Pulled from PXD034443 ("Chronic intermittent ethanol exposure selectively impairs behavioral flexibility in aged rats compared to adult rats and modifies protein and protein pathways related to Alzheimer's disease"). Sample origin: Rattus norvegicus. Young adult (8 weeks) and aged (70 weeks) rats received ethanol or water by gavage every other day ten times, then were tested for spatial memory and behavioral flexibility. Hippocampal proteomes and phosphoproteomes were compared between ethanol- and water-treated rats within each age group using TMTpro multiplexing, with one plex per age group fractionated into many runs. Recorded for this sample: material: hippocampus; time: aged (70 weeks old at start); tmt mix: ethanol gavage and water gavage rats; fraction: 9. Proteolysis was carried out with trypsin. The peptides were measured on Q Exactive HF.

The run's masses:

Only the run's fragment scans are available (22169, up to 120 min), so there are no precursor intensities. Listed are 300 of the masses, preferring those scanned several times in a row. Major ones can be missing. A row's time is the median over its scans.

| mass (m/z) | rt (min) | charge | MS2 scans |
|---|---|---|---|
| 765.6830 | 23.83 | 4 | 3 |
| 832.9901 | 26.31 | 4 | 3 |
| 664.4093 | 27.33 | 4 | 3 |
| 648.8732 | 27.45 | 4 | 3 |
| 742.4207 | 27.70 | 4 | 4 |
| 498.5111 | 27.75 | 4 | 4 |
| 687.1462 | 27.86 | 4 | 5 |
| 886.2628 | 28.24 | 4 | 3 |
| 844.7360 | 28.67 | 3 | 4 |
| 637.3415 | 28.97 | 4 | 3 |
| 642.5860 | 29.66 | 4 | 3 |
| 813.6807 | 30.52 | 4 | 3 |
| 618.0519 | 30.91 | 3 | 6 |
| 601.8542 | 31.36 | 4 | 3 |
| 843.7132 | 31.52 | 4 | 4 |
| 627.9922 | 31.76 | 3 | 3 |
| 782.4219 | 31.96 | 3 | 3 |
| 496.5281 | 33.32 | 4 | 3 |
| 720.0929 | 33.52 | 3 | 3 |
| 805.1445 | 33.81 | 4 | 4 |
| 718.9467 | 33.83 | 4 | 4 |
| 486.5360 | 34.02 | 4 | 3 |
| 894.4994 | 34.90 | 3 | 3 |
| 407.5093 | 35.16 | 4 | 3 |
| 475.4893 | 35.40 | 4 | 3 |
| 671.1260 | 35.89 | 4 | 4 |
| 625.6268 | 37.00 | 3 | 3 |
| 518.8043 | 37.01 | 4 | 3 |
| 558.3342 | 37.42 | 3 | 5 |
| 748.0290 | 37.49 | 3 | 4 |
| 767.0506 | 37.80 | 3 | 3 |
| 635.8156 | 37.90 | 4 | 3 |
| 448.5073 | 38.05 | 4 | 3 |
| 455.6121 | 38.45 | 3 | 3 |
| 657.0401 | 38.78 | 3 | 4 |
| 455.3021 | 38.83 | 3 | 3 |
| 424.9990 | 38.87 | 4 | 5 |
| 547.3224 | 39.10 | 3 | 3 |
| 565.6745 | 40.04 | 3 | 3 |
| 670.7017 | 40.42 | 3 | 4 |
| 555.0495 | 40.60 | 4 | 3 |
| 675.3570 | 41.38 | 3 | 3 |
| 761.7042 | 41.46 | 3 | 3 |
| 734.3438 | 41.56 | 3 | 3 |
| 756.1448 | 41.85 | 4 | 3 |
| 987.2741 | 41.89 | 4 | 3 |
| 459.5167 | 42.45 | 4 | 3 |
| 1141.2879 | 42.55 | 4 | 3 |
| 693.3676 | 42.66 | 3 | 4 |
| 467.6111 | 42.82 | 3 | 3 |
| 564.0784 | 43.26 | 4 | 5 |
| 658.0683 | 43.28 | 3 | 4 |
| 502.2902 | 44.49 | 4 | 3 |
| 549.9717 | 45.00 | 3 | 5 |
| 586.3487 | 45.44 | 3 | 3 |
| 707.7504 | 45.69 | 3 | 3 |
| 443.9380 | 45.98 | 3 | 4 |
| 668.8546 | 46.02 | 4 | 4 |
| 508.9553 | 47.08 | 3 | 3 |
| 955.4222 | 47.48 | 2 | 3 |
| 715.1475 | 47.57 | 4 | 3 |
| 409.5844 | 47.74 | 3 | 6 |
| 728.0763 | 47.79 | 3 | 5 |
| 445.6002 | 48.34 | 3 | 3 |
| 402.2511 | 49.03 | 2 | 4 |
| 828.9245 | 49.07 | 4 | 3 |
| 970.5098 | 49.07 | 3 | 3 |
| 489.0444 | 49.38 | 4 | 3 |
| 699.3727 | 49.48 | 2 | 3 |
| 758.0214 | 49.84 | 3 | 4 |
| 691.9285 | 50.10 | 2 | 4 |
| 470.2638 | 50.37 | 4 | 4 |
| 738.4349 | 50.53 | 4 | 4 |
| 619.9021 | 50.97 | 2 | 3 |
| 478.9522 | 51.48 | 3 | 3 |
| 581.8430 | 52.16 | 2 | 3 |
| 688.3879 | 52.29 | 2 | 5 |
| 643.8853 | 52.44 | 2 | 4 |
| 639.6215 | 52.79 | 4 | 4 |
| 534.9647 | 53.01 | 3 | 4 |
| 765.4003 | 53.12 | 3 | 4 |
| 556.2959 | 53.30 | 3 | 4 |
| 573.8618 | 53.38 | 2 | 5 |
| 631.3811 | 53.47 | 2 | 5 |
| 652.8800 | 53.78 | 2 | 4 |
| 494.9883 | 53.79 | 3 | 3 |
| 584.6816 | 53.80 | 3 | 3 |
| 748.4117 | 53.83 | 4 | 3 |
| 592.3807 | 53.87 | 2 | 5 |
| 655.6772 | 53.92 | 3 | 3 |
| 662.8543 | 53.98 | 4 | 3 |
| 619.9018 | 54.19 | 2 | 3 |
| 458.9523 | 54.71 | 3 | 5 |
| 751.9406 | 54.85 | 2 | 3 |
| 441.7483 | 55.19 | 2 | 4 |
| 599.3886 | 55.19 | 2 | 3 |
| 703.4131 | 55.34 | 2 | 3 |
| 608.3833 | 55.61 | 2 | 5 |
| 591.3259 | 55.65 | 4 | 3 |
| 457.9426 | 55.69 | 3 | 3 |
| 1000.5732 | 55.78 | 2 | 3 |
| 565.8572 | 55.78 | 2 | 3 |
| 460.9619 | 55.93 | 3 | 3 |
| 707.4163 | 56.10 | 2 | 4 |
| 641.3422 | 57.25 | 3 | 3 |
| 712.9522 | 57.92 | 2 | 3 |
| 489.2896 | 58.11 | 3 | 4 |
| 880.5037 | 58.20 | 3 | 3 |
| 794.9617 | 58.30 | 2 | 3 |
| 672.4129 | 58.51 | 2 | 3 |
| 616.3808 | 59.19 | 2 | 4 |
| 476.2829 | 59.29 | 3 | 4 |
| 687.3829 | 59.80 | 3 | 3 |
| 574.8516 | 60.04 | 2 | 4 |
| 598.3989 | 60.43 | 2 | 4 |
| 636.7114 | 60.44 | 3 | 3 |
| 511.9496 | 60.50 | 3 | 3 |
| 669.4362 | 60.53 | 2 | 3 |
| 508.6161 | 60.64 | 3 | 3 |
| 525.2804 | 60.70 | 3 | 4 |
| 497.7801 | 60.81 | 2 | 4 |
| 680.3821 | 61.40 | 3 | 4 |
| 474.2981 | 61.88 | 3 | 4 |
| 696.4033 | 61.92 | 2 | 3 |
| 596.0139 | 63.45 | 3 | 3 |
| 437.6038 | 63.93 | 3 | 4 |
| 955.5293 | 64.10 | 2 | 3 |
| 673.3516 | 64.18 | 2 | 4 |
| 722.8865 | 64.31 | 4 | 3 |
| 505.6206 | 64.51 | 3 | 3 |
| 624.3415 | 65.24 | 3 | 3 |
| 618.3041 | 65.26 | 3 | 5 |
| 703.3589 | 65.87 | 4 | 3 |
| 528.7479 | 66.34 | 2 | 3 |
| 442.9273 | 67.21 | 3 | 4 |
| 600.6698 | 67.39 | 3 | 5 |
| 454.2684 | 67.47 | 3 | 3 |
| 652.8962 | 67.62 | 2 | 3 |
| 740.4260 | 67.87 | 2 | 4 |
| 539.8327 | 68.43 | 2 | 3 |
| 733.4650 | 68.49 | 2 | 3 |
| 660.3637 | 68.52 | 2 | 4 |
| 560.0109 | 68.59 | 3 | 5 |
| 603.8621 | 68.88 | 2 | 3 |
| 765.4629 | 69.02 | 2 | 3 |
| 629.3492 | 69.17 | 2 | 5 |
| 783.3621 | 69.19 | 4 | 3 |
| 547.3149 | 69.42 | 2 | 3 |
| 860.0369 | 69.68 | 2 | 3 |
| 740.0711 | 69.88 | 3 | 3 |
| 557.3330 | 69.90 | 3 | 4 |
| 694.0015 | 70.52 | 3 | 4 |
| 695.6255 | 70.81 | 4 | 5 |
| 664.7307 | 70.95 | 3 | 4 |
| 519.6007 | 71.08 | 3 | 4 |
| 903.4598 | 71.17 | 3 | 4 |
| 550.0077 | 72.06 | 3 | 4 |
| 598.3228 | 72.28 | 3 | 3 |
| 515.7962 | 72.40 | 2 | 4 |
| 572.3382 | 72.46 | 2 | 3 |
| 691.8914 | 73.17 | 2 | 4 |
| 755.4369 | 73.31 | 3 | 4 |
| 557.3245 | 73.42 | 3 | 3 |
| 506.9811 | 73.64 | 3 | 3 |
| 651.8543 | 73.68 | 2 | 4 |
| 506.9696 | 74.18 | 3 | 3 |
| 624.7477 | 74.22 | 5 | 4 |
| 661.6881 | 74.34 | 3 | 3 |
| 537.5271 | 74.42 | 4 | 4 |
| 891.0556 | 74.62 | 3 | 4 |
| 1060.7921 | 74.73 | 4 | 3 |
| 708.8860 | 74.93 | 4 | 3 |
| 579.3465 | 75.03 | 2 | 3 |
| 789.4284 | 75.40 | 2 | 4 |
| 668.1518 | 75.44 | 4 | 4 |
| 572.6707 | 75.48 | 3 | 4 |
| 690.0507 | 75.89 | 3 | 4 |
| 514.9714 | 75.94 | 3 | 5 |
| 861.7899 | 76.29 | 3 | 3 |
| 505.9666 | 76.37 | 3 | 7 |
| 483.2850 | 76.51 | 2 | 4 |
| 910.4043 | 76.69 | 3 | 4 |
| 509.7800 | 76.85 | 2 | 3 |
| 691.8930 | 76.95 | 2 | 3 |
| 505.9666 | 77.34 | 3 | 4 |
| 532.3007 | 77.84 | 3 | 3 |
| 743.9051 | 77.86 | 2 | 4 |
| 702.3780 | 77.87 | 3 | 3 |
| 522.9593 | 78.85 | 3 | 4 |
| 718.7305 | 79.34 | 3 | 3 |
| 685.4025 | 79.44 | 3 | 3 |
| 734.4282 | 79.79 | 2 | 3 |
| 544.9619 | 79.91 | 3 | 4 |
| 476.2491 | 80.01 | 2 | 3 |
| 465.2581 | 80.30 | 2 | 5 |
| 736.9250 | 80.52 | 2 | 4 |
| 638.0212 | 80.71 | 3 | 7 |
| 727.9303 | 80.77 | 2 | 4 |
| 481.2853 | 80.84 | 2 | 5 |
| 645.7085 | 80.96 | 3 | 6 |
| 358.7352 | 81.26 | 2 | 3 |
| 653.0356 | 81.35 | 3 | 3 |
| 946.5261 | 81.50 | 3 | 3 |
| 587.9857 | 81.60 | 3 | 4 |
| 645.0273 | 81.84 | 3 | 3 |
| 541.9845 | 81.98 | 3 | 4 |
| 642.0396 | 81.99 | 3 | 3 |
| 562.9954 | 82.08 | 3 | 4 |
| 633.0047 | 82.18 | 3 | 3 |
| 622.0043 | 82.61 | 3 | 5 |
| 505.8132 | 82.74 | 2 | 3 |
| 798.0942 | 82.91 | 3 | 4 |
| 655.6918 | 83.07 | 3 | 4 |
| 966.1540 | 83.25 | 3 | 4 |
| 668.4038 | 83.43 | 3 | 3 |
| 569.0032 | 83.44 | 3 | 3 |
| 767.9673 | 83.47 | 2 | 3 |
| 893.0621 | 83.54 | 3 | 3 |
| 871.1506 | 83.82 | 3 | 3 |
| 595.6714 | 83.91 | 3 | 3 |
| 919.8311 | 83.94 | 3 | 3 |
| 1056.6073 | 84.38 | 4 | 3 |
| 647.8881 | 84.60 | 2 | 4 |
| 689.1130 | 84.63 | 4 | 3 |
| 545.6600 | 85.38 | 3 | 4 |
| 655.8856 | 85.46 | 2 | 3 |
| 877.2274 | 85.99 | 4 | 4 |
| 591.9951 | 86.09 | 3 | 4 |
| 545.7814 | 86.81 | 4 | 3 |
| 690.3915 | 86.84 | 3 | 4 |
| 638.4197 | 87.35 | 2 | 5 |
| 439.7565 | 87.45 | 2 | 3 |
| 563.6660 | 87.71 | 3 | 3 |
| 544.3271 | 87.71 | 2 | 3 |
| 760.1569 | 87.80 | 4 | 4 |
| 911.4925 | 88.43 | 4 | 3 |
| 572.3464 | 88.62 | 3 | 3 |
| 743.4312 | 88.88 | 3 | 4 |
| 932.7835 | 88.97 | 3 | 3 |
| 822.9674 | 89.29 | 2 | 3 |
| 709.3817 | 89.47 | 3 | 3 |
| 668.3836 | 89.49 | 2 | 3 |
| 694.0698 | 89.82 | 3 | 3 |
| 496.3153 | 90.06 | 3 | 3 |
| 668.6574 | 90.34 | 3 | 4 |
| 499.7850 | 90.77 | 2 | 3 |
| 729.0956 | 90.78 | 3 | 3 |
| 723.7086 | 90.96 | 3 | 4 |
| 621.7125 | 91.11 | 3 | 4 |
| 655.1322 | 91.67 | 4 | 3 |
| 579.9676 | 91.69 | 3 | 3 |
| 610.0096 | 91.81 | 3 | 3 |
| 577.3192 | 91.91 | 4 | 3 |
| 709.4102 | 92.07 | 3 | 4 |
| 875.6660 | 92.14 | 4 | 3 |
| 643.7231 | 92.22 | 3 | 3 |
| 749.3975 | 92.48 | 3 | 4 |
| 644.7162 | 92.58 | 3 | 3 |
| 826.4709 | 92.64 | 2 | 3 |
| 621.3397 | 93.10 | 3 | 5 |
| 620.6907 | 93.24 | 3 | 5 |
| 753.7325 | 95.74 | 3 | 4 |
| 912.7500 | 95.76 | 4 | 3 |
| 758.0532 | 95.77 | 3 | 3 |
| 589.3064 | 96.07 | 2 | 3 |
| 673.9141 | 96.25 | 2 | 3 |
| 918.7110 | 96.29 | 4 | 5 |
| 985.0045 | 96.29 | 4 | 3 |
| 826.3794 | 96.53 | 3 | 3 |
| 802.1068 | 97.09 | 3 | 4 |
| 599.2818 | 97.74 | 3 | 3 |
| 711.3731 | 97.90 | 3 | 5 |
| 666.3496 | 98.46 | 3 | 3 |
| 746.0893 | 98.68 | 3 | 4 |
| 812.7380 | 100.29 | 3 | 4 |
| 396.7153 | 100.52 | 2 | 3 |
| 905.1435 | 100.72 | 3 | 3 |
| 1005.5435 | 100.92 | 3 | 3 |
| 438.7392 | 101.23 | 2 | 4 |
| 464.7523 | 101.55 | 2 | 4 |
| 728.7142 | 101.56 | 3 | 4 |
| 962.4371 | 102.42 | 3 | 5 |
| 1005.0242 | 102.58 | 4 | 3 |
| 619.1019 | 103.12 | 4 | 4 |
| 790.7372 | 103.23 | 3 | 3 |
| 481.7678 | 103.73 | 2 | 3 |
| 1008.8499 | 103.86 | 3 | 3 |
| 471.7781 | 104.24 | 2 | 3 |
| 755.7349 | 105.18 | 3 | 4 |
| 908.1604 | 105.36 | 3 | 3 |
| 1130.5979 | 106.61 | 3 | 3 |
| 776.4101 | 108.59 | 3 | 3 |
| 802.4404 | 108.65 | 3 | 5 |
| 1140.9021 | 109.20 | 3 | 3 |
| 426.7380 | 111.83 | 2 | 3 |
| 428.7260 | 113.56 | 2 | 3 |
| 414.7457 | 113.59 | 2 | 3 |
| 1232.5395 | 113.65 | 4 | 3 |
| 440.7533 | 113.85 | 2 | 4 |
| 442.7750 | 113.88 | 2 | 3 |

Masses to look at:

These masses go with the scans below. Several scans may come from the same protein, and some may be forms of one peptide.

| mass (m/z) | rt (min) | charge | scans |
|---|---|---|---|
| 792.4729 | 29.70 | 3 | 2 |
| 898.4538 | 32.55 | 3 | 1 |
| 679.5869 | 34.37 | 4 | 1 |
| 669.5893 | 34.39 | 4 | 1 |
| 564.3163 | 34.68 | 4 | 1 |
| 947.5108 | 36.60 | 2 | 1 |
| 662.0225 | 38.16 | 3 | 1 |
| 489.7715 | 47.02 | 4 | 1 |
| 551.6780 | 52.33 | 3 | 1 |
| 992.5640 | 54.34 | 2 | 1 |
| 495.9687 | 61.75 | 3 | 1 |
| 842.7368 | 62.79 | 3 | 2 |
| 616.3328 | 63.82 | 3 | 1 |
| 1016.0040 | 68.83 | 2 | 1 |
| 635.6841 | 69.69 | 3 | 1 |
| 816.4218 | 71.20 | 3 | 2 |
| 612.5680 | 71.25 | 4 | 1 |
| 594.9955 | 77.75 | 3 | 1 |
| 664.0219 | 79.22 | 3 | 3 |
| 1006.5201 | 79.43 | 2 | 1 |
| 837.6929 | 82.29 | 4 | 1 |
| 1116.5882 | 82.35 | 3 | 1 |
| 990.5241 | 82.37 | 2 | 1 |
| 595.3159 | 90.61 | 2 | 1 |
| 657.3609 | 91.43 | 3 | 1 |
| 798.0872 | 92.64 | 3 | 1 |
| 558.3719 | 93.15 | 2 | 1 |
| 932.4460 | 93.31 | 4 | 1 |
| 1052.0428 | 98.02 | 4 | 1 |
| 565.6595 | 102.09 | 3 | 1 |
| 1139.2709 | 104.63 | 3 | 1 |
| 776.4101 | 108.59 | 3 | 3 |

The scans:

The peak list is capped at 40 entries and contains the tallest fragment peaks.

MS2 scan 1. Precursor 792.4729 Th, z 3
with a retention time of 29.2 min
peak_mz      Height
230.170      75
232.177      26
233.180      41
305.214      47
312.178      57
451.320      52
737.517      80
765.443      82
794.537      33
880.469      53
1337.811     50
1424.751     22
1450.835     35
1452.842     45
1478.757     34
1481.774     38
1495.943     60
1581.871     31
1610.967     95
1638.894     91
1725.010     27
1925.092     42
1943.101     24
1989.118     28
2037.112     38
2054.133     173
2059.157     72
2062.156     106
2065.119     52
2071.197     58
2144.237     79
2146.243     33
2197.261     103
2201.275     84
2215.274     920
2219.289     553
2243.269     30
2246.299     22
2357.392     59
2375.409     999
Peptide call: (+304.21)-K(+304.21)GPGK(+304.21)N(+0.98)DNAEK(+304.21)
ID confidence: 0.85
Fragment ions:
- 305.214: cleaved tag
- 451.320: y1
- 737.517: b1
- 765.443: y4
- 794.537: b2
- 880.469: y5
- 1495.943: b6
- 1581.871: y9
- 1610.967: b7
- 1638.894: y10
- 1725.010: b8
- 1925.092: b10
- 2375.409: p

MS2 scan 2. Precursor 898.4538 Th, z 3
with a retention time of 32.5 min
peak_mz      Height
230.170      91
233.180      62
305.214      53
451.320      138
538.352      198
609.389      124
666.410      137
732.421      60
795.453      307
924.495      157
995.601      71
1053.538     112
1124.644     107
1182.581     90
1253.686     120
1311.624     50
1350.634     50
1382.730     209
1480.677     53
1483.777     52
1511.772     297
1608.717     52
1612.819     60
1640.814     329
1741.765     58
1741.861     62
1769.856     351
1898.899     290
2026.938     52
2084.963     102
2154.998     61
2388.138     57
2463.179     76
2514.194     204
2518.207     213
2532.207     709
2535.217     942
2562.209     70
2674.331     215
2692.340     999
Peptide call: (+304.21)-K(+304.21)EEEEEEEEEEGASK(+304.21)
ID confidence: 0.99
Fragment ions:
- 305.214: cleaved tag
- 451.320: y1
- 538.352: y2
- 609.389: y3
- 666.410: y4
- 795.453: y5
- 924.495: y6
- 995.601: b3
- 1053.538: y7
- 1124.644: b4
- 1182.581: y8
- 1253.686: b5
- 1311.624: y9
- 1382.730: b6
- 1483.777: a7
- 1511.772: b7
- 1612.819: a8
- 1640.814: b8
- 1741.861: a9
- 1769.856: b9
- 1898.899: b10
- 2084.963: b12

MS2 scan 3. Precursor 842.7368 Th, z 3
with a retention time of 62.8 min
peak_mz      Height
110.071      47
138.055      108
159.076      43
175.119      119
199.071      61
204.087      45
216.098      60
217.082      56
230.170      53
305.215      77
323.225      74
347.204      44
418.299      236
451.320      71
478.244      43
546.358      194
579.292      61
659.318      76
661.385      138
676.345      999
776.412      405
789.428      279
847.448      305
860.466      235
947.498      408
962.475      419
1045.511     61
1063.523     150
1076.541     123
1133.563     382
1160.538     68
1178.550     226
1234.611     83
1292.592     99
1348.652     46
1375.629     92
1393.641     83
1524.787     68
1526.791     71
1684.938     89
Peptide call: (+304.21)-LQDDADTDNTGESALPTMTAR
ID confidence: 0.99
Fragment ions:
- 159.076: internal-TG
- 175.119: y1
- 199.071: internal-DT-18
- 216.098: internal-NT
- 217.082: internal-DT
- 305.215: cleaved tag
- 347.204: y3
- 418.299: b1
- 478.244: y4
- 546.358: b2
- 579.292: y5
- 659.318: y6-17
- 661.385: b3
- 676.345: y6
- 776.412: b4
- 789.428: y7
- 847.448: b5
- 860.466: y8
- 947.498: y9
- 962.475: b6
- 1045.511: b7-18
- 1063.523: b7
- 1076.541: y10
- 1133.563: y11
- 1160.538: b8-18
- 1178.550: b8
- 1234.611: y12
- 1292.592: b9
- 1348.652: y13
- 1375.629: b10-18
- 1393.641: b10

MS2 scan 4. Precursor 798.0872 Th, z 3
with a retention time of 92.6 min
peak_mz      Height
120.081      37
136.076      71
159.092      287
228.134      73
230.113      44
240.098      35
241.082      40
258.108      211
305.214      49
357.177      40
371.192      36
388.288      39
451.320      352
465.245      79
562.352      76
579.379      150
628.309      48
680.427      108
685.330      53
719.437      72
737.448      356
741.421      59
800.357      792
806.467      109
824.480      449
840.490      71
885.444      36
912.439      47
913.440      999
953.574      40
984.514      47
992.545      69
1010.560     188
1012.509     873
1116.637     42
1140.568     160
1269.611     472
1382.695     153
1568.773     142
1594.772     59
Peptide call: (+304.21)-C(+57.02)YGDLVQELWSGTQK(+304.21)
ID confidence: 0.99
Fragment ions:
- 136.076: immonium Y
- 159.092: immonium W
- 228.134: internal-VQ
- 230.113: internal-TQ
- 240.098: internal-QE-18
- 258.108: internal-QE
- 305.214: cleaved tag
- 357.177: internal-VQE
- 371.192: internal-QEL
- 451.320: y1
- 465.245: b1
- 562.352: y2-17
- 579.379: y2
- 628.309: b2
- 680.427: y3
- 685.330: b3
- 719.437: y4-18
- 737.448: y4
- 800.357: b4
- 806.467: y5-18
- 824.480: y5
- 885.444: a5
- 913.440: b5
- 984.514: a6
- 992.545: y6-18
- 1010.560: y6
- 1012.509: b6
- 1140.568: b7
- 1269.611: b8
- 1382.695: b9
- 1568.773: b10

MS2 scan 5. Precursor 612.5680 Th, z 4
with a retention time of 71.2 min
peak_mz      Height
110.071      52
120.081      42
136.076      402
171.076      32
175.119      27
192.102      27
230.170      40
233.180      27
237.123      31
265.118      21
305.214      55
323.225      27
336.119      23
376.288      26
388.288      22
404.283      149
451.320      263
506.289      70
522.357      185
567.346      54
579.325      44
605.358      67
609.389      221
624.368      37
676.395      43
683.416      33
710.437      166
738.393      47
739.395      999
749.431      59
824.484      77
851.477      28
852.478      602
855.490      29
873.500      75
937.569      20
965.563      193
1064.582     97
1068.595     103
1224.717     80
Peptide call: (+304.21)-SNVASTAAC(+57.02)SSASSLGLGLAYR
ID confidence: 0.90
Fragment ions:
- 136.076: immonium Y
- 175.119: y1
- 305.214: cleaved tag
- 506.289: b2
- 579.325: y5
- 605.358: b3
- 676.395: b4
- 749.431: y7
Likely co-fragmented peptide: (+304.21)-VYGDIIYTSAK(+304.21) (3+), giving y1 451.320, y2 522.357, b2 567.346, y3 609.389, b3 624.368, y4 710.437, b4 739.395, b5 852.478, y5 873.500, b6 965.563

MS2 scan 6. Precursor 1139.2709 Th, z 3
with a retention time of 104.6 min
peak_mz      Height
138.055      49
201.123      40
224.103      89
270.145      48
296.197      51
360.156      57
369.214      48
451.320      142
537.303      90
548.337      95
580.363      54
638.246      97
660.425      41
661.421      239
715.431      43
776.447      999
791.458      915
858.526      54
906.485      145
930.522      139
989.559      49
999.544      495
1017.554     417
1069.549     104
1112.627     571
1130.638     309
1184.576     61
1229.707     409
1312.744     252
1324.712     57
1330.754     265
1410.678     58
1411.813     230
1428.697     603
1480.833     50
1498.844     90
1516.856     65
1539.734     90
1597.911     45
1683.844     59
Peptide call: (+304.21)-SGVIDPGSIVTVSVMLQPFDYDPNEK(+304.21)
ID confidence: 0.99
Fragment ions:
- 201.123: internal-SI
- 360.156: internal-PFD
- 451.320: y1
- 548.337: b3
- 580.363: y2
- 638.246: internal-PFDYD
- 661.421: b4
- 776.447: b5
- 791.458: y4
- 906.485: y5
- 930.522: b7
- 989.559: a8
- 999.544: b8-18
- 1017.554: b8
- 1069.549: y6
- 1112.627: b9-18
- 1130.638: b9
- 1184.576: y7
- 1229.707: b10
- 1312.744: b11-18
- 1330.754: b11
- 1410.678: y9-18
- 1411.813: b12-18
- 1428.697: y9
- 1498.844: b13-18
- 1516.856: b13
- 1539.734: y10-17
- 1597.911: b14-18

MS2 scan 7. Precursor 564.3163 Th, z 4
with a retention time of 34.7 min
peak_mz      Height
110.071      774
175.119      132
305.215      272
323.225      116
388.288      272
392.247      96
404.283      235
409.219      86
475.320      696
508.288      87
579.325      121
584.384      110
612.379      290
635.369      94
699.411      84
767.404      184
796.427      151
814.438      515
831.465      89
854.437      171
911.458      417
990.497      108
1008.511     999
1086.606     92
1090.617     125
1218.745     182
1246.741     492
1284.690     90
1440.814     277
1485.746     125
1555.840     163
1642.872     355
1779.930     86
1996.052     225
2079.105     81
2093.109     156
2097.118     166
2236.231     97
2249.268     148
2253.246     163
Peptide call: (+304.21)-VAHSDK(+304.21)PGSTSAVSFR
ID confidence: 0.99
Fragment ions:
- 110.071: immonium H
- 175.119: y1
- 305.215: cleaved tag
- 404.283: b1
- 409.219: y3
- 475.320: b2
- 508.288: y4
- 579.325: y5
- 584.384: a3
- 612.379: b3
- 635.369: internal-SDK(+304.21)
- 699.411: b4
- 767.404: y7
- 796.427: b5-18
- 814.438: b5
- 854.437: y8
- 911.458: y9
- 990.497: y10-18
- 1008.511: y10
- 1218.745: a6
- 1246.741: b6
- 1440.814: y11
- 1555.840: y12
- 1642.872: y13
- 1779.930: y14

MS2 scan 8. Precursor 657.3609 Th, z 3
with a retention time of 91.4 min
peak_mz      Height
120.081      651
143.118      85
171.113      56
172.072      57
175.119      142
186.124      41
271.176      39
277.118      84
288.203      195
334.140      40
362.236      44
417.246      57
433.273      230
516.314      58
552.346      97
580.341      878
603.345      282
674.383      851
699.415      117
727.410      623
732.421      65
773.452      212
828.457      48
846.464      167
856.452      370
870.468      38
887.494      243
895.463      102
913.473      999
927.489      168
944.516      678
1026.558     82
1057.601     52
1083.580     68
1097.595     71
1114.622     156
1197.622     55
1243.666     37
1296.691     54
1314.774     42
Peptide call: (+304.21)-GAFFEGLGNVASVELR
ID confidence: 0.99
Fragment ions:
- 120.081: immonium F
- 143.118: internal-GL-28
- 171.113: internal-GL
- 172.072: internal-GN
- 175.119: y1
- 271.176: y2-17
- 277.118: internal-FE
- 288.203: y2
- 334.140: internal-FEG
- 362.236: b1
- 417.246: y3
- 433.273: b2
- 516.314: y4
- 552.346: a3
- 580.341: b3
- 603.345: y5
- 674.383: y6
- 699.415: a4
- 727.410: b4
- 773.452: y7
- 828.457: a5
- 856.452: b5
- 870.468: y8-17
- 887.494: y8
- 895.463: b6-18
- 913.473: b6
- 927.489: y9-17
- 944.516: y9
- 1026.558: b7
- 1057.601: y10
- 1083.580: b8
- 1097.595: y11-17
- 1114.622: y11
- 1197.622: b9
- 1243.666: y12
- 1296.691: b10

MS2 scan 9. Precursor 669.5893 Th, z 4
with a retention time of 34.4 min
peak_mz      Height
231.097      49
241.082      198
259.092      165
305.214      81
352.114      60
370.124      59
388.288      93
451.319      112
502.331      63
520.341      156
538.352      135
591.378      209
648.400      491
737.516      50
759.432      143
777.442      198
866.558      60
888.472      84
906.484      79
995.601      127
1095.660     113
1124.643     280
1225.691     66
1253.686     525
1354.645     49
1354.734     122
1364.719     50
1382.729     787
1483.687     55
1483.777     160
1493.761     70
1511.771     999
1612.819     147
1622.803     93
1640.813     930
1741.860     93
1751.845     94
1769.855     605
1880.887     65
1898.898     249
Against scan 2, this peptide measures about 18.01 Da lighter. The peaks in common include scan 2's b4, b5, b6, b7, b8, b9, b10 and y1. Shifted by that mass: scan 2's y2 to 520.341, y3 to 591.378, y4 to 648.400, y5 to 777.442, y6 to 906.484.
Peptide call: (+304.21)-K(+304.21)EEEEEEEEEEGAS(-18.01)K(+304.21)
ID confidence: 0.90
Fragment ions:
- 231.097: internal-EE-28
- 241.082: internal-EE-18
- 259.092: internal-EE
- 305.214: cleaved tag
- 451.319: y1
- 502.331: y2-18
- 520.341: y2
- 591.378: y3
- 648.400: y4
- 737.516: b1
- 759.432: y5-18
- 777.442: y5
- 866.558: b2
- 888.472: y6-18
- 906.484: y6
- 995.601: b3
- 1124.643: b4
- 1225.691: a5
- 1253.686: b5
- 1354.734: a6
- 1364.719: b6-18
- 1382.729: b6
- 1483.777: a7
- 1493.761: b7-18
- 1511.771: b7
- 1612.819: a8
- 1622.803: b8-18
- 1640.813: b8
- 1741.860: a9
- 1751.845: b9-18
- 1769.855: b9
- 1880.887: b10-18
- 1898.898: b10

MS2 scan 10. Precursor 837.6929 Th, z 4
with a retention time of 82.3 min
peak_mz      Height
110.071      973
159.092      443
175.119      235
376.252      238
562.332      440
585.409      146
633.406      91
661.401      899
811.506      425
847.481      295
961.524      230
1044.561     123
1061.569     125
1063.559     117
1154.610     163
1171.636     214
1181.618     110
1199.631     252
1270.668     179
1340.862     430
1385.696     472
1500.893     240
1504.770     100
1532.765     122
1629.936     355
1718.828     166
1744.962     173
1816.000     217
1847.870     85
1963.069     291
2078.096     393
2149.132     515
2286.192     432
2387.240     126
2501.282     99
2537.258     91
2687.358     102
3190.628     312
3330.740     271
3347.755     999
Peptide call: (+304.21)-AWVWNTHADFADEC(+57.02)PK(+304.21)PELLAIR
ID confidence: 0.99
Fragment ions:
- 110.071: immonium H
- 159.092: immonium W
- 175.119: y1
- 376.252: b1
- 562.332: b2
- 585.409: y5
- 633.406: a3
- 661.401: b3
- 811.506: y7
- 847.481: b4
- 961.524: b5
- 1044.561: b6-18
- 1171.636: a7
- 1181.618: b7-18
- 1199.631: b7
- 1270.668: b8
- 1340.862: y9
- 1385.696: b9
- 1500.893: y10
- 1504.770: a10
- 1532.765: b10
- 1629.936: y11
- 1718.828: b12
- 1744.962: y12
- 1816.000: y13
- 1847.870: b13
- 1963.069: y14
- 2078.096: y15
- 2149.132: y16
- 2286.192: y17
- 2387.240: y18
- 2501.282: y19
- 2537.258: b16
- 2687.358: y20
- 3347.755: p

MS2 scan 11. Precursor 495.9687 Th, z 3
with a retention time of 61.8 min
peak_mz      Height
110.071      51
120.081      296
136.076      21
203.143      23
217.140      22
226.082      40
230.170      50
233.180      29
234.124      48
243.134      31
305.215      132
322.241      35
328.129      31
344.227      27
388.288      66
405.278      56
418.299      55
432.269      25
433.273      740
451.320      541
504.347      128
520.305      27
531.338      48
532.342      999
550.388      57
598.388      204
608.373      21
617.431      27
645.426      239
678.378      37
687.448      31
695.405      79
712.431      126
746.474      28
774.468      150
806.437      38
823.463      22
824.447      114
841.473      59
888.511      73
Peptide call: (+304.21)-QVLENFK(+304.21)
ID confidence: 0.99
Fragment ions:
- 120.081: immonium F
- 243.134: internal-LE
- 305.215: cleaved tag
- 405.278: a1
- 433.273: b1
- 451.320: y1
- 504.347: a2
- 532.342: b2
- 598.388: y2
- 617.431: a3
- 645.426: b3
- 695.405: y3-17
- 712.431: y3
- 746.474: a4
- 774.468: b4
- 823.463: y4-18
- 824.447: y4-17
- 841.473: y4
- 888.511: b5

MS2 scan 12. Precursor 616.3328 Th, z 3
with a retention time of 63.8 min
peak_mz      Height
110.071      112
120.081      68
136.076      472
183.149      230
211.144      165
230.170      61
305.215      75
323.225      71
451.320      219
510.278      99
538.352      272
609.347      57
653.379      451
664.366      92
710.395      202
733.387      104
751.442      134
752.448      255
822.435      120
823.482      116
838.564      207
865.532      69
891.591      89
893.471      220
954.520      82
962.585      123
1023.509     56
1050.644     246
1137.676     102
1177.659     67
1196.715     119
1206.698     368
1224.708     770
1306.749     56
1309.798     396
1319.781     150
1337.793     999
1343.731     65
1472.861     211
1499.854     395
Peptide call: (+304.21)-MLDSAAMITVHTPR
ID confidence: 0.90
Fragment ions:
- 110.071: immonium H
- 305.215: cleaved tag
- 510.278: y4
- 609.347: y5
- 664.366: b3
- 710.395: y6
- 733.387: b4-18
- 822.435: b5
- 823.482: y7
- 893.471: b6
- 954.520: y8

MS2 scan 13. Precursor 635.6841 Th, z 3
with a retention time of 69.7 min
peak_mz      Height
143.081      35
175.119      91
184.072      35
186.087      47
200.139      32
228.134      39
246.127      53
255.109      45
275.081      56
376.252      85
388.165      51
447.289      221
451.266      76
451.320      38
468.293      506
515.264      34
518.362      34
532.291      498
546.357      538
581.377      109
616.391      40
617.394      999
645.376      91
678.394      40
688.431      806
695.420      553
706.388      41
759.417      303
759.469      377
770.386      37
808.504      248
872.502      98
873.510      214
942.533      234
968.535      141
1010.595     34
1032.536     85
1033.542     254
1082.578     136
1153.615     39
Peptide call: (+304.21)-AAVAAANC(+57.02)INIPLM(+15.99)R
ID confidence: 0.90
Lower-ranked matches: (+304.21)-AAVAAANC(+57.02)INIP(+15.99)LMR (confidence 0.05)
Localization is not certain.
Fragment ions for the first candidate:
- 143.081: internal-AA
- 175.119: y1
- 186.087: internal-AN
- 200.139: internal-IN-28
- 228.134: internal-IN
- 275.081: internal-NC(+57.02)
- 376.252: b1
- 388.165: internal-NC(+57.02)I
- 447.289: b2
- 468.293: y4-64
- 515.264: y4-17
- 518.362: a3
- 532.291: y4
- 546.357: b3
- 581.377: y5-64
- 617.394: b4
- 645.376: y5
- 688.431: b5
- 695.420: y6-64
- 759.417: y6
- 759.469: b6
- 808.504: y7-64
- 872.502: y7
- 873.510: b7
- 968.535: y8-64
- 1032.536: y8
- 1033.542: b8
- 1082.578: y9-64
- 1153.615: y10-64

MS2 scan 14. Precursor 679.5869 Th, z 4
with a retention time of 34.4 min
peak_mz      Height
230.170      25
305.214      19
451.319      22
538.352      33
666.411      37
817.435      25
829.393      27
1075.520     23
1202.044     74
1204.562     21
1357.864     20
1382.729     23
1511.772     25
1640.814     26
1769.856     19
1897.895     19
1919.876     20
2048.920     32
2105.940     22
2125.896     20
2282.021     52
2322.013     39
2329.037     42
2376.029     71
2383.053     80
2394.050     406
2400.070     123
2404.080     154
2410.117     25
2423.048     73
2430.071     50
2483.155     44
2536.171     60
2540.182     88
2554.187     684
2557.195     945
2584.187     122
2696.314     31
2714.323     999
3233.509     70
Peptide call: (+304.21)-K(+304.21)EEEEEEEEEEGASK(+304.21), carrying a sodium ion in place of a proton (+21.982 Da) at an undetermined site
ID confidence: 0.40
Fragment ions:
- 305.214: cleaved tag
- 451.319: y1
- 538.352: y2
- 666.411: y4
- 817.435: y5
- 1075.520: y7
- 1204.562: y8
- 1382.729: b6
- 1511.772: b7
- 1640.814: b8
- 1769.856: b9

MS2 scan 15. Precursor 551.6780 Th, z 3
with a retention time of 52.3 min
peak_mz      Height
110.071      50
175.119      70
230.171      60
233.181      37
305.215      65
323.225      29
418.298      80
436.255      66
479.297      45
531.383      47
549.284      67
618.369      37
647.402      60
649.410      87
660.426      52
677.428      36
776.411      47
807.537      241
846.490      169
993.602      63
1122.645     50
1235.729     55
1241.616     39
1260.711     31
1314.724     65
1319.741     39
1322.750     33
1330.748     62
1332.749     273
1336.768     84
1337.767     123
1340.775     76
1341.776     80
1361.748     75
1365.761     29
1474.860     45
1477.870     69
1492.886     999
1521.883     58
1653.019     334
Peptide call: (+304.21)-LIEADISK(+304.21)R
ID confidence: 0.99
Fragment ions:
- 175.119: y1
- 305.215: cleaved tag
- 418.298: b1
- 531.383: b2
- 618.369: y8^2
- 660.426: b3
- 677.428: y3-17
- 807.537: y4
- 846.490: b5
- 993.602: y6
- 1122.645: y7
- 1235.729: y8
- 1653.019: p

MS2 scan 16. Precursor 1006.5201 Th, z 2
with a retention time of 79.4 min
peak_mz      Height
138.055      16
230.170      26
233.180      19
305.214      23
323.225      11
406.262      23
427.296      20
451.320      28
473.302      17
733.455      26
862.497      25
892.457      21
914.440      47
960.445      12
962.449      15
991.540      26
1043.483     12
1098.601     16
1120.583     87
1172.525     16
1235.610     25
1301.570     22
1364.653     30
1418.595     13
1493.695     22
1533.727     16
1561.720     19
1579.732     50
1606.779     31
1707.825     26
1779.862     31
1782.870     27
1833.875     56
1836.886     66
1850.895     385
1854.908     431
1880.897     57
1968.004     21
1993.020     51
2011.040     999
Peptide call: (+304.21)-TLEEDEEELFK(+304.21), carrying a sodium ion in place of a proton (+21.982 Da) at an undetermined site
ID confidence: 0.40
Fragment ions:
- 305.214: cleaved tag
- 406.262: b1
- 451.320: y1
- 862.497: y4
- 892.457: b5
- 991.540: y5
- 1120.583: y6
- 1235.610: y7
- 1301.570: b8
- 1364.653: y8
- 1493.695: y9
- 1533.727: a10
- 1561.720: b10
- 1606.779: y10

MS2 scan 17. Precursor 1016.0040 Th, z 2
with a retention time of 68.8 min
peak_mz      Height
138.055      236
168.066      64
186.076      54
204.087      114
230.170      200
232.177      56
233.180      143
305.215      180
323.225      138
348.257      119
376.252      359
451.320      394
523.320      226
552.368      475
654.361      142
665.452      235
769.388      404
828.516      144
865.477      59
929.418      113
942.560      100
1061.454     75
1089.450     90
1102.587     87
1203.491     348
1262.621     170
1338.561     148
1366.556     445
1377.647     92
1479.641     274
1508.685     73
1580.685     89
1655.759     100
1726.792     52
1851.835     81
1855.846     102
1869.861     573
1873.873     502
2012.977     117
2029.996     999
Peptide call: (+304.21)-AFMDC(+57.02)C(+57.02)NYITK(+304.21)
ID confidence: 0.99
Fragment ions:
- 305.215: cleaved tag
- 348.257: a1
- 376.252: b1
- 451.320: y1
- 523.320: b2
- 552.368: y2
- 654.361: b3
- 665.452: y3
- 769.388: b4
- 828.516: y4
- 929.418: b5
- 942.560: y5
- 1061.454: a6
- 1089.450: b6
- 1102.587: y6
- 1203.491: b7
- 1262.621: y7
- 1338.561: a8
- 1366.556: b8
- 1377.647: y8
- 1479.641: b9
- 1508.685: y9
- 1580.685: b10
- 1655.759: y10

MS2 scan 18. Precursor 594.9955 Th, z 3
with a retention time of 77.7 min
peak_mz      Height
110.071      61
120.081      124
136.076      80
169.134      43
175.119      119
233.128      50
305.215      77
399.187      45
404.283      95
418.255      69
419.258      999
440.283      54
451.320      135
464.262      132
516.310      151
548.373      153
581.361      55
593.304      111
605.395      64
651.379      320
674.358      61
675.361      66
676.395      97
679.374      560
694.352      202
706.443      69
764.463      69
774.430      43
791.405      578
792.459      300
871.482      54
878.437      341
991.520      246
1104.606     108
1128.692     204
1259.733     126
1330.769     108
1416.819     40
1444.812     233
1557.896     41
Peptide call: (+304.21)-NPYLLSPTEAFAR
ID confidence: 0.99
Fragment ions:
- 120.081: immonium F
- 136.076: immonium Y
- 175.119: y1
- 305.215: cleaved tag
- 399.187: internal-PTEA
- 419.258: b1
- 464.262: y4
- 516.310: b2
- 593.304: y5
- 651.379: a3
- 679.374: b3
- 694.352: y6
- 764.463: a4
- 791.405: y7
- 792.459: b4
- 878.437: y8
- 991.520: y9
- 1104.606: y10

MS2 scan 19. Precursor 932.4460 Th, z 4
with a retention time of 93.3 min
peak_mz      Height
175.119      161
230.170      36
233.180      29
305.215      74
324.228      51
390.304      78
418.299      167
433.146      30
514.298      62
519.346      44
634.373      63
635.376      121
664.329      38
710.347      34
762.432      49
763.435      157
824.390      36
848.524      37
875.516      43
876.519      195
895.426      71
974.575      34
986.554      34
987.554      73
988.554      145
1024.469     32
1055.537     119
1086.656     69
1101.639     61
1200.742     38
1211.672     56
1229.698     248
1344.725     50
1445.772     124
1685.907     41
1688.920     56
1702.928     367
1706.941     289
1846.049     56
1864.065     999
Peptide call: (+304.21)-SC(+57.02)GTNAETPSGDDFSLSLVDSNLPSEVEPELR
ID confidence: 0.60
Fragment ions:
- 175.119: y1
- 305.215: cleaved tag
- 514.298: y4
- 710.347: b4
- 824.390: b5
- 895.426: b6
- 1024.469: b7
- 1055.537: y9

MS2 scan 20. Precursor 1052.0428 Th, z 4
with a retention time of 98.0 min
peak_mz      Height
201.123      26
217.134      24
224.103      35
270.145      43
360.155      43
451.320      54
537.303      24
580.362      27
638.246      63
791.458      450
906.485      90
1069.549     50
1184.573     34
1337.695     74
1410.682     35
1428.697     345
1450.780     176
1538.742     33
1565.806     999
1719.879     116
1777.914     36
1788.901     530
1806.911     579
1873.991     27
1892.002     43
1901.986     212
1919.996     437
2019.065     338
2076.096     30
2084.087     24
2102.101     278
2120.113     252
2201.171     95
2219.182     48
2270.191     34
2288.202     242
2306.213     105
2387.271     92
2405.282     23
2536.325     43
Relative to scan 6, the neutral mass is about 789.35 Da heavier. Recurring here: that scan's y1, y2, y4, y5, y6, y7 and y9. Moved by the same mass: that scan's b3 to 1337.695 (b9 here), b4 to 1450.780 (b10 here), b5 to 1565.806 (b11 here), b7 to 1719.879 (b13 here), b8 to 1806.911 (b14 here).
Peptide call: (+304.21)-YC(+57.02)VRPNSGVIDPGSIVTVSVMLQPFDYDPNEK(+304.21)
ID confidence: 0.99
Fragment ions:
- 201.123: internal-SI
- 360.155: internal-PFD
- 451.320: y1
- 580.362: y2
- 638.246: internal-PFDYD
- 791.458: y4
- 906.485: y5
- 1069.549: y6
- 1184.573: y7
- 1337.695: b9
- 1410.682: y9-18
- 1428.697: y9
- 1450.780: b10
- 1538.742: y10-18
- 1565.806: b11
- 1719.879: b13
- 1788.901: b14-18
- 1806.911: b14
- 1892.002: a15
- 1901.986: b15-18
- 1919.996: b15
- 2019.065: b16
- 2102.101: b17-18
- 2120.113: b17
- 2201.171: b18-18
- 2219.182: b18
- 2288.202: b19-18
- 2306.213: b19
- 2387.271: b20-18
- 2405.282: b20
- 2536.325: b21

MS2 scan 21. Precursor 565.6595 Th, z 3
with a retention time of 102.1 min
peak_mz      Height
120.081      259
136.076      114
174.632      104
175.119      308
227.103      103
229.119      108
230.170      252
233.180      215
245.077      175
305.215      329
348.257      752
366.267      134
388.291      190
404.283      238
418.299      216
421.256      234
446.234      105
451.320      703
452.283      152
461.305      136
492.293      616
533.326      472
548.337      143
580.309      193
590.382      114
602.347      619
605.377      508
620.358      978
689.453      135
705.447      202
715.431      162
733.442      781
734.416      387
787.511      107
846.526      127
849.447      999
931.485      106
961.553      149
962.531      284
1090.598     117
Peptide call: (+304.21)-VESLLDELAFVR
ID confidence: 0.99
Fragment ions:
- 120.081: immonium F
- 175.119: y1
- 229.119: internal-LD
- 245.077: internal-DE
- 305.215: cleaved tag
- 404.283: b1
- 421.256: y3
- 492.293: y4
- 533.326: b2
- 602.347: b3-18
- 605.377: y5
- 620.358: b3
- 705.447: a4
- 715.431: b4-18
- 733.442: b4
- 734.416: y6
- 846.526: b5
- 849.447: y7
- 961.553: b6
- 962.531: y8
- 1090.598: b7

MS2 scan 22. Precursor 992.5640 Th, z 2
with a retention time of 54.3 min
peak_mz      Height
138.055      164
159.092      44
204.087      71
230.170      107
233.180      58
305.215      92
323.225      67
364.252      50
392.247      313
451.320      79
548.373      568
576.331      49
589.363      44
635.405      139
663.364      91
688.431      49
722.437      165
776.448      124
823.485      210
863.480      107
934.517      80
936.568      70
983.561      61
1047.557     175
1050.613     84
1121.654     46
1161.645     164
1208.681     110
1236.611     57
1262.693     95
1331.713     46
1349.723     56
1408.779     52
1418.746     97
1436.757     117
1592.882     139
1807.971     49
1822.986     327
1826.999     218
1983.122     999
Peptide call: (+304.21)-SPSSLSANITSSPK(+304.21)
ID confidence: 0.99
Fragment ions:
- 305.215: cleaved tag
- 364.252: a1
- 392.247: b1
- 451.320: y1
- 548.373: y2
- 576.331: b3
- 635.405: y3
- 663.364: b4
- 722.437: y4
- 776.448: b5
- 823.485: y5
- 863.480: b6
- 934.517: b7
- 936.568: y6
- 983.561: p-18^2
- 1050.613: y7
- 1121.654: y8
- 1161.645: b9
- 1208.681: y9
- 1262.693: b10
- 1331.713: b11-18
- 1349.723: b11
- 1418.746: b12-18
- 1436.757: b12
- 1592.882: y13

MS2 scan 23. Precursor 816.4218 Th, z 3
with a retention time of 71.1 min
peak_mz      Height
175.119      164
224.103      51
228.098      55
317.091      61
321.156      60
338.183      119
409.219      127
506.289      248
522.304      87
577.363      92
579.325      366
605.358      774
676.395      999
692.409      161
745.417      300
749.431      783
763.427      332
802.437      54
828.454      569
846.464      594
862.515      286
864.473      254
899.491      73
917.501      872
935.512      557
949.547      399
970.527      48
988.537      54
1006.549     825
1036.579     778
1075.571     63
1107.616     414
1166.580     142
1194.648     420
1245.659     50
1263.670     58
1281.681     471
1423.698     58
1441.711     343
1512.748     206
Same neutral mass as scan 5, in a different charge state and at about the same time. Shared peaks include scan 5's b2, b3, b4, y1, y5 and y7.
Peptide call: (+304.21)-SNVASTAAC(+57.02)SSASSLGLGLAYR
ID confidence: 0.99
Fragment ions:
- 175.119: y1
- 321.156: y2-17
- 338.183: y2
- 409.219: y3
- 506.289: b2
- 522.304: y4
- 577.363: a3
- 579.325: y5
- 605.358: b3
- 676.395: b4
- 692.409: y6
- 745.417: b5-18
- 749.431: y7
- 763.427: b5
- 846.464: b6-18
- 862.515: y8
- 864.473: b6
- 917.501: b7-18
- 935.512: b7
- 949.547: y9
- 988.537: b8-18
- 1006.549: b8
- 1036.579: y10
- 1107.616: y11
- 1166.580: b9
- 1194.648: y12
- 1263.670: y13-18
- 1281.681: y13
- 1423.698: y14-18
- 1441.711: y14
- 1512.748: y15

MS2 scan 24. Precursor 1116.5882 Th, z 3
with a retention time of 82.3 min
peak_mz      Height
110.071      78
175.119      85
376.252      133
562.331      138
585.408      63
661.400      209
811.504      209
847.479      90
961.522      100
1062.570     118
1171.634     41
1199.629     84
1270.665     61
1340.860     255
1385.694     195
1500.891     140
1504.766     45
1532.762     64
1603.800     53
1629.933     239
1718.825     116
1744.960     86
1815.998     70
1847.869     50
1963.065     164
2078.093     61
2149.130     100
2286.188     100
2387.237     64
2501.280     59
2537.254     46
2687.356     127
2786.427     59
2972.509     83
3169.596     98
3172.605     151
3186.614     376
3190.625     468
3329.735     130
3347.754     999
Same neutral mass as scan 10, at another charge and at about the same time. Shared peaks include that scan's y13, y14, y15, y16, y17, y18, y19 and y20.
Peptide call: (+304.21)-AWVWNTHADFADEC(+57.02)PK(+304.21)PELLAIR
ID confidence: 0.99
Fragment ions:
- 110.071: immonium H
- 175.119: y1
- 376.252: b1
- 562.331: b2
- 585.408: y5
- 661.400: b3
- 811.504: y7
- 847.479: b4
- 961.522: b5
- 1062.570: b6
- 1171.634: a7
- 1199.629: b7
- 1270.665: b8
- 1340.860: y9
- 1385.694: b9
- 1500.891: y10
- 1504.766: a10
- 1532.762: b10
- 1603.800: b11
- 1629.933: y11
- 1718.825: b12
- 1744.960: y12
- 1815.998: y13
- 1847.869: b13
- 1963.065: y14
- 2078.093: y15
- 2149.130: y16
- 2286.188: y17
- 2387.237: y18
- 2501.280: y19
- 2537.254: b16
- 2687.356: y20
- 2786.427: y21
- 2972.509: y22
- 3347.754: p

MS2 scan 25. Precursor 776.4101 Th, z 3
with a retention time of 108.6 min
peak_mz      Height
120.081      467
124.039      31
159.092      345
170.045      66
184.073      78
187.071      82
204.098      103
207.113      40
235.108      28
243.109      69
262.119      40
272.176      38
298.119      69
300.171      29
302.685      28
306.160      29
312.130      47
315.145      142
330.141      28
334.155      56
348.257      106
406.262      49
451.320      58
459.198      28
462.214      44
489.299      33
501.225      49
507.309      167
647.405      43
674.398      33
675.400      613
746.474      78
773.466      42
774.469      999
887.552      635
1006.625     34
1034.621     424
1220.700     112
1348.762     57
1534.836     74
Peptide call: (+304.21)-TTPAVLFWQWINQSFNA
ID confidence: 0.99
Fragment ions:
- 120.081: immonium F
- 159.092: immonium W
- 187.071: y2-17
- 204.098: y2
- 207.113: internal-SF-28
- 235.108: internal-SF
- 243.109: internal-NQ
- 262.119: internal-FN
- 272.176: internal-WI-28
- 300.171: internal-WI
- 306.160: internal-FW-28
- 312.130: internal-NQS-18
- 315.145: internal-WQ
- 330.141: internal-NQS
- 334.155: internal-FW
- 406.262: b1
- 462.214: internal-FWQ
- 489.299: b2-18
- 501.225: internal-WQW
- 507.309: b2
- 647.405: a4
- 675.400: b4
- 746.474: a5
- 774.469: b5
- 887.552: b6
- 1006.625: a7
- 1034.621: b7
- 1220.700: b8
- 1348.762: b9
- 1534.836: b10

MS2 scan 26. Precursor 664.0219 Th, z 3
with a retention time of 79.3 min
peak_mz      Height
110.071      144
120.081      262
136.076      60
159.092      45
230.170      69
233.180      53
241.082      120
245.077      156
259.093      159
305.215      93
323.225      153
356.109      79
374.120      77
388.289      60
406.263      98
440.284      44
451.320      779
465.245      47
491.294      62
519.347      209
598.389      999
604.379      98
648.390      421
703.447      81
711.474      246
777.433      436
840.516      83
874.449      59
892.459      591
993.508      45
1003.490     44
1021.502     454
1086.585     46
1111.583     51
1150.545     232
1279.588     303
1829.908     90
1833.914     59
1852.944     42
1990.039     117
Peptide call: (+304.21)-TLEEDEEELFK(+304.21)
ID confidence: 0.99
Fragment ions:
- 120.081: immonium F
- 241.082: internal-EE-18
- 245.077: internal-ED
- 259.093: internal-EE
- 305.215: cleaved tag
- 356.109: internal-EED-18
- 374.120: internal-EED
- 406.263: b1
- 451.320: y1
- 519.347: b2
- 598.389: y2
- 648.390: b3
- 711.474: y3
- 777.433: b4
- 840.516: y4
- 874.449: b5-18
- 892.459: b5
- 993.508: a6
- 1003.490: b6-18
- 1021.502: b6
- 1150.545: b7
- 1279.588: b8

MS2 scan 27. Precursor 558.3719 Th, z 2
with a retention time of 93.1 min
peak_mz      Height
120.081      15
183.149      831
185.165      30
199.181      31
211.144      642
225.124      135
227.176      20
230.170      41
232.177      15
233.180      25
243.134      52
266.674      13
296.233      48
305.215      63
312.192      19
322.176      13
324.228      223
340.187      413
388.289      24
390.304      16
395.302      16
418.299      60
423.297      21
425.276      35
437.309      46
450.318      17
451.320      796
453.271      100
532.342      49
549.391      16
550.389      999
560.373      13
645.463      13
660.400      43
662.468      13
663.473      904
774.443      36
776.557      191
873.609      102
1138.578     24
Peptide call: (+42.01)-SLPIIVK(+304.21)
ID confidence: 0.99
Fragment ions:
- 183.149: internal-LP-28
- 199.181: internal-II-28
- 211.144: internal-LP
- 225.124: b2-18
- 227.176: internal-II
- 243.134: b2
- 305.215: cleaved tag
- 312.192: a3
- 322.176: b3-18
- 324.228: internal-LPI
- 340.187: b3
- 423.297: internal-PIIV
- 425.276: a4
- 437.309: y5^2
- 451.320: y1
- 453.271: b4
- 550.389: y2
- 645.463: y3-18
- 663.473: y3
- 776.557: y4
- 873.609: y5

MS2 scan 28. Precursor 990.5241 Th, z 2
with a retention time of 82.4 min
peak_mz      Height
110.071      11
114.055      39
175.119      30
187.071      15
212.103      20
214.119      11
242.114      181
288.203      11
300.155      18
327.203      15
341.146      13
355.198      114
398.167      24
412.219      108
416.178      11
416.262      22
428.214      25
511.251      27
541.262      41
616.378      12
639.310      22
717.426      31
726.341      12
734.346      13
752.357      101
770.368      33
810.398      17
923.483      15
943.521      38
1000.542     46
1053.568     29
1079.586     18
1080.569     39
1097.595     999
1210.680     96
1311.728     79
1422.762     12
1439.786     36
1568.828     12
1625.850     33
Peptide call: (+42.01)-AQLGEQTLPGPETTVQIR
ID confidence: 0.99
Fragment ions:
- 114.055: b1
- 175.119: y1
- 187.071: internal-GE
- 214.119: a2
- 242.114: b2
- 288.203: y2
- 300.155: internal-LGE
- 327.203: a3
- 355.198: b3
- 412.219: b4
- 416.178: internal-GEQT
- 416.262: y3
- 428.214: internal-QLGE
- 541.262: b5
- 616.378: y5
- 717.426: y6
- 752.357: b7-18
- 770.368: b7
- 943.521: y8
- 1000.542: y9
- 1079.586: y10-18
- 1080.569: y10-17
- 1097.595: y10
- 1210.680: y11
- 1311.728: y12
- 1422.762: y13-17
- 1439.786: y13
- 1568.828: y14
- 1625.850: y15

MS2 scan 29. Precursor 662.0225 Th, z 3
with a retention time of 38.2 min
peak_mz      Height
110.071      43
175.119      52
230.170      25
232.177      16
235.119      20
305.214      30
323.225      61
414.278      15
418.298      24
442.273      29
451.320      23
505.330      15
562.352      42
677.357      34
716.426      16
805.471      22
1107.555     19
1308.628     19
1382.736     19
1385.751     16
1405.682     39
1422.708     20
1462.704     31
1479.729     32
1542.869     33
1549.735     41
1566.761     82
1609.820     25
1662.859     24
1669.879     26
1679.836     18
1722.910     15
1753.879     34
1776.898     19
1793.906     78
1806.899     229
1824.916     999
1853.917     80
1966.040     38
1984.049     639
Peptide call: (+304.21)-LSGPGGSGSFRSQSLSR
ID confidence: 0.99
Fragment ions:
- 175.119: y1
- 305.214: cleaved tag
- 418.298: b1
- 505.330: b2
- 562.352: b3
- 677.357: y6
- 716.426: b5
- 1107.555: y10-17
- 1308.628: y13-17
- 1405.682: y14-17
- 1422.708: y14
- 1462.704: y15-17
- 1479.729: y15
- 1549.735: y16-17
- 1566.761: y16
- 1609.820: b14
- 1722.910: b15
- 1984.049: p

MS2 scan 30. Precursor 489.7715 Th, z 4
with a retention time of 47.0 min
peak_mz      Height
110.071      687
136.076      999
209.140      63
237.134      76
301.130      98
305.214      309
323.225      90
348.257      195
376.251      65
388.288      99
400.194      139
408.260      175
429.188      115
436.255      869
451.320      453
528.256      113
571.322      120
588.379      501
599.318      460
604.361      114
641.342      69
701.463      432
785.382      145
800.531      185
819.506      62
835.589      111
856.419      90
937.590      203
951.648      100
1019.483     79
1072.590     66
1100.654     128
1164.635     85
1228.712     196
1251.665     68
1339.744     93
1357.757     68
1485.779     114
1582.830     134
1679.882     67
Peptide call: (+304.21)-MYEGAYHVLHK(+304.21)
ID confidence: 0.99
Fragment ions:
- 110.071: immonium H
- 136.076: immonium Y
- 209.140: internal-HV-28
- 237.134: internal-HV
- 301.130: internal-YH
- 305.214: cleaved tag
- 408.260: a1
- 429.188: internal-GAYH
- 436.255: b1
- 451.320: y1
- 571.322: a2
- 588.379: y2
- 599.318: b2
- 701.463: y3
- 785.382: b4
- 800.531: y4
- 856.419: b5
- 937.590: y5
- 1019.483: b6
- 1100.654: y6
- 1228.712: y8
- 1339.744: y9-18
- 1357.757: y9

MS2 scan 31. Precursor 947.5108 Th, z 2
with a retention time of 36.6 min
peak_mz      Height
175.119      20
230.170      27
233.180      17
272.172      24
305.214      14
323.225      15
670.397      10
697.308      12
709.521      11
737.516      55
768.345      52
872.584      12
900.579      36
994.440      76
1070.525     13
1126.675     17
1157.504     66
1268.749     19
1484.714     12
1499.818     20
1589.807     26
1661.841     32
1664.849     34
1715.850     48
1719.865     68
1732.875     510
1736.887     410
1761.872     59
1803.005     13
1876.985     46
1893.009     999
Peptide call: (+304.21)-K(+304.21)YPEAAAC(+57.02)YGR
ID confidence: 0.90
Fragment ions:
- 175.119: y1
- 305.214: cleaved tag
- 670.397: b7^2
- 697.308: y6
- 709.521: a1
- 737.516: b1
- 768.345: y7
- 872.584: a2
- 900.579: b2
- 994.440: y9
- 1126.675: b4
- 1157.504: y10
- 1268.749: b6
- 1499.818: b8

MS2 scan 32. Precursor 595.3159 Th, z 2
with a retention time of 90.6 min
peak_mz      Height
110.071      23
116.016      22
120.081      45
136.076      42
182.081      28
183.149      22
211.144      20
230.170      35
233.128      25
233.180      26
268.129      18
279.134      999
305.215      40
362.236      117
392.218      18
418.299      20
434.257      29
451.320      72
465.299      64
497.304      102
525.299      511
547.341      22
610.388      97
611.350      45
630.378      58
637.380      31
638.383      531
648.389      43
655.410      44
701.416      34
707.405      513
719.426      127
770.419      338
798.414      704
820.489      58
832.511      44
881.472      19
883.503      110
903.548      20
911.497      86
Peptide call: (+304.21)-GYLC(+57.02)LPY
ID confidence: 0.98
Fragment ions:
- 136.076: immonium Y
- 182.081: y1
- 183.149: internal-LP-28
- 211.144: internal-LP
- 279.134: y2
- 305.215: cleaved tag
- 362.236: b1
- 392.218: y3
- 497.304: a2
- 525.299: b2
- 610.388: a3
- 638.383: b3
- 770.419: a4
- 798.414: b4
- 883.503: a5
- 911.497: b5

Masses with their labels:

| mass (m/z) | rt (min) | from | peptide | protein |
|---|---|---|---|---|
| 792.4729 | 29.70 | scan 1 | (+304.21)-K(+304.21)GPGK(+304.21)N(+0.98)DNAEK(+304.21) | Ranbp1 |
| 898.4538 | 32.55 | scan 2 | (+304.21)-K(+304.21)EEEEEEEEEEGASK(+304.21) | Ina |
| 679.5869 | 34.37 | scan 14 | (+304.21)-K(+304.21)EEEEEEEEEEGASK(+304.21) plus a sodium ion in place of a proton (+21.982 Da), site not determined (only a guess) | Ina, if the peptide is right |
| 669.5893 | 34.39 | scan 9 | (+304.21)-K(+304.21)EEEEEEEEEEGAS(-18.01)K(+304.21) | Ina |
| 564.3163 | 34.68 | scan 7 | (+304.21)-VAHSDK(+304.21)PGSTSAVSFR | Vapa |
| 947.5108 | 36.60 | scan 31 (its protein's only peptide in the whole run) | (+304.21)-K(+304.21)YPEAAAC(+57.02)YGR | Stub1 (rests on one peptide) |
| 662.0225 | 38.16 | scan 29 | (+304.21)-LSGPGGSGSFRSQSLSR | a variant or close relative of Ina |
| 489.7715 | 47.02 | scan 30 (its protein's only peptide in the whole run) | (+304.21)-MYEGAYHVLHK(+304.21) | Mgll (rests on one peptide) |
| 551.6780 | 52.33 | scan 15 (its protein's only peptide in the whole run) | (+304.21)-LIEADISK(+304.21)R | Cdk5rap3 (rests on one peptide) |
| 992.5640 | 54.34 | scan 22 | (+304.21)-SPSSLSANITSSPK(+304.21) | Usp32 |
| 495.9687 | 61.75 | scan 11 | (+304.21)-QVLENFK(+304.21) | C10h17orf75 |
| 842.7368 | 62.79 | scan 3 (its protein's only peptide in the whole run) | (+304.21)-LQDDADTDNTGESALPTMTAR | Kcnd2 (rests on one peptide) |
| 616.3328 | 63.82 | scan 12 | (+304.21)-MLDSAAMITVHTPR | Ublcp1 |
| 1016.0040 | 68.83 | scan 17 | (+304.21)-AFMDC(+57.02)C(+57.02)NYITK(+304.21) | C3 |
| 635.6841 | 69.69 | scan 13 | (+304.21)-AAVAAANC(+57.02)INIPLM(+15.99)R (site uncertain) | Sfxn1 (or a close relative) |
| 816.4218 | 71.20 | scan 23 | (+304.21)-SNVASTAAC(+57.02)SSASSLGLGLAYR | Ina |
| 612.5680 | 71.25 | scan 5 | (+304.21)-SNVASTAAC(+57.02)SSASSLGLGLAYR | Ina |
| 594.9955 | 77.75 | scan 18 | (+304.21)-NPYLLSPTEAFAR | Dlgap4 |
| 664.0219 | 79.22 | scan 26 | (+304.21)-TLEEDEEELFK(+304.21) | Ranbp1 |
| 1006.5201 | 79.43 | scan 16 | (+304.21)-TLEEDEEELFK(+304.21) and a sodium ion in place of a proton (+21.982 Da), position not fixed by the fragments (only a guess) | Ranbp1, if the peptide is right |
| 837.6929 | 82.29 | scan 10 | (+304.21)-AWVWNTHADFADEC(+57.02)PK(+304.21)PELLAIR | Ranbp1 |
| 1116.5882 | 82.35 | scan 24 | (+304.21)-AWVWNTHADFADEC(+57.02)PK(+304.21)PELLAIR | Ranbp1 |
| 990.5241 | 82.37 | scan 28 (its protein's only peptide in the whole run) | (+42.01)-AQLGEQTLPGPETTVQIR | Larp6 (rests on one peptide) |
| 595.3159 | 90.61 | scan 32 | (+304.21)-GYLC(+57.02)LPY | Avl9 |
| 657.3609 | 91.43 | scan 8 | (+304.21)-GAFFEGLGNVASVELR | C10h17orf75 |
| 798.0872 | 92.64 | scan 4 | (+304.21)-C(+57.02)YGDLVQELWSGTQK(+304.21) | Usp32 |
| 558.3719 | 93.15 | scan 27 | (+42.01)-SLPIIVK(+304.21) | Ublcp1 |
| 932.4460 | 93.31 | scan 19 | (+304.21)-SC(+57.02)GTNAETPSGDDFSLSLVDSNLPSEVEPELR (uncertain) | C10h17orf75, if the peptide is right |
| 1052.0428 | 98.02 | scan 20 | (+304.21)-YC(+57.02)VRPNSGVIDPGSIVTVSVMLQPFDYDPNEK(+304.21) | Vapa |
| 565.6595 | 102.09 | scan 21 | (+304.21)-VESLLDELAFVR | Ina |
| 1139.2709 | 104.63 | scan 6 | (+304.21)-SGVIDPGSIVTVSVMLQPFDYDPNEK(+304.21) | Vapa |
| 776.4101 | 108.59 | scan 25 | (+304.21)-TTPAVLFWQWINQSFNA | Sfxn1 |

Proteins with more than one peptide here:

- Scans 1, 10, 24 and 26: 3 peptides of RAN binding protein 1 (Ranbp1, D4A2G9). These scans cover residues 56-66, 135-157 and 184-194 of its 219 residues. Scan 16 may belong here too.
- Scans 2, 5, 9, 21, 23 and 29: 4 peptides of Alpha-internexin (Ina, P23565) or of its close relatives. Scan 14 may belong here too.
- Scans 4 and 22: 2 peptides of ubiquitinyl hydrolase 1 (Usp32, A0ABK0LXJ2). These scans cover residues 857-871 and 1432-1445 of its 1675 residues.
- Scans 6, 7 and 20: 3 peptides of Vesicle-associated membrane protein-associated protein A (Vapa, Q9Z270). These scans cover residues 59-90 and 206-221 of its 249 residues.
- Scans 8 and 11: 2 peptides of Similar to human chromosome 17 open reading frame 75 (C10h17orf75, D3ZEJ9). These scans cover residues 212-227 and 428-434 of its 504 residues. Scan 19 may belong here too.
- Scans 12 and 27: 2 peptides of Ubiquitin-like domain-containing CTD phosphatase 1 (Ublcp1, Q5FWT7). These scans cover residues 2-8 and 210-223 of its 318 residues.
- Scans 13 and 25: 2 peptides of Sideroflexin-1 (Sfxn1, Q63965). These scans cover residues 113-129 and 183-197 of its 322 residues. 1 of the peptides could also come from a close relative.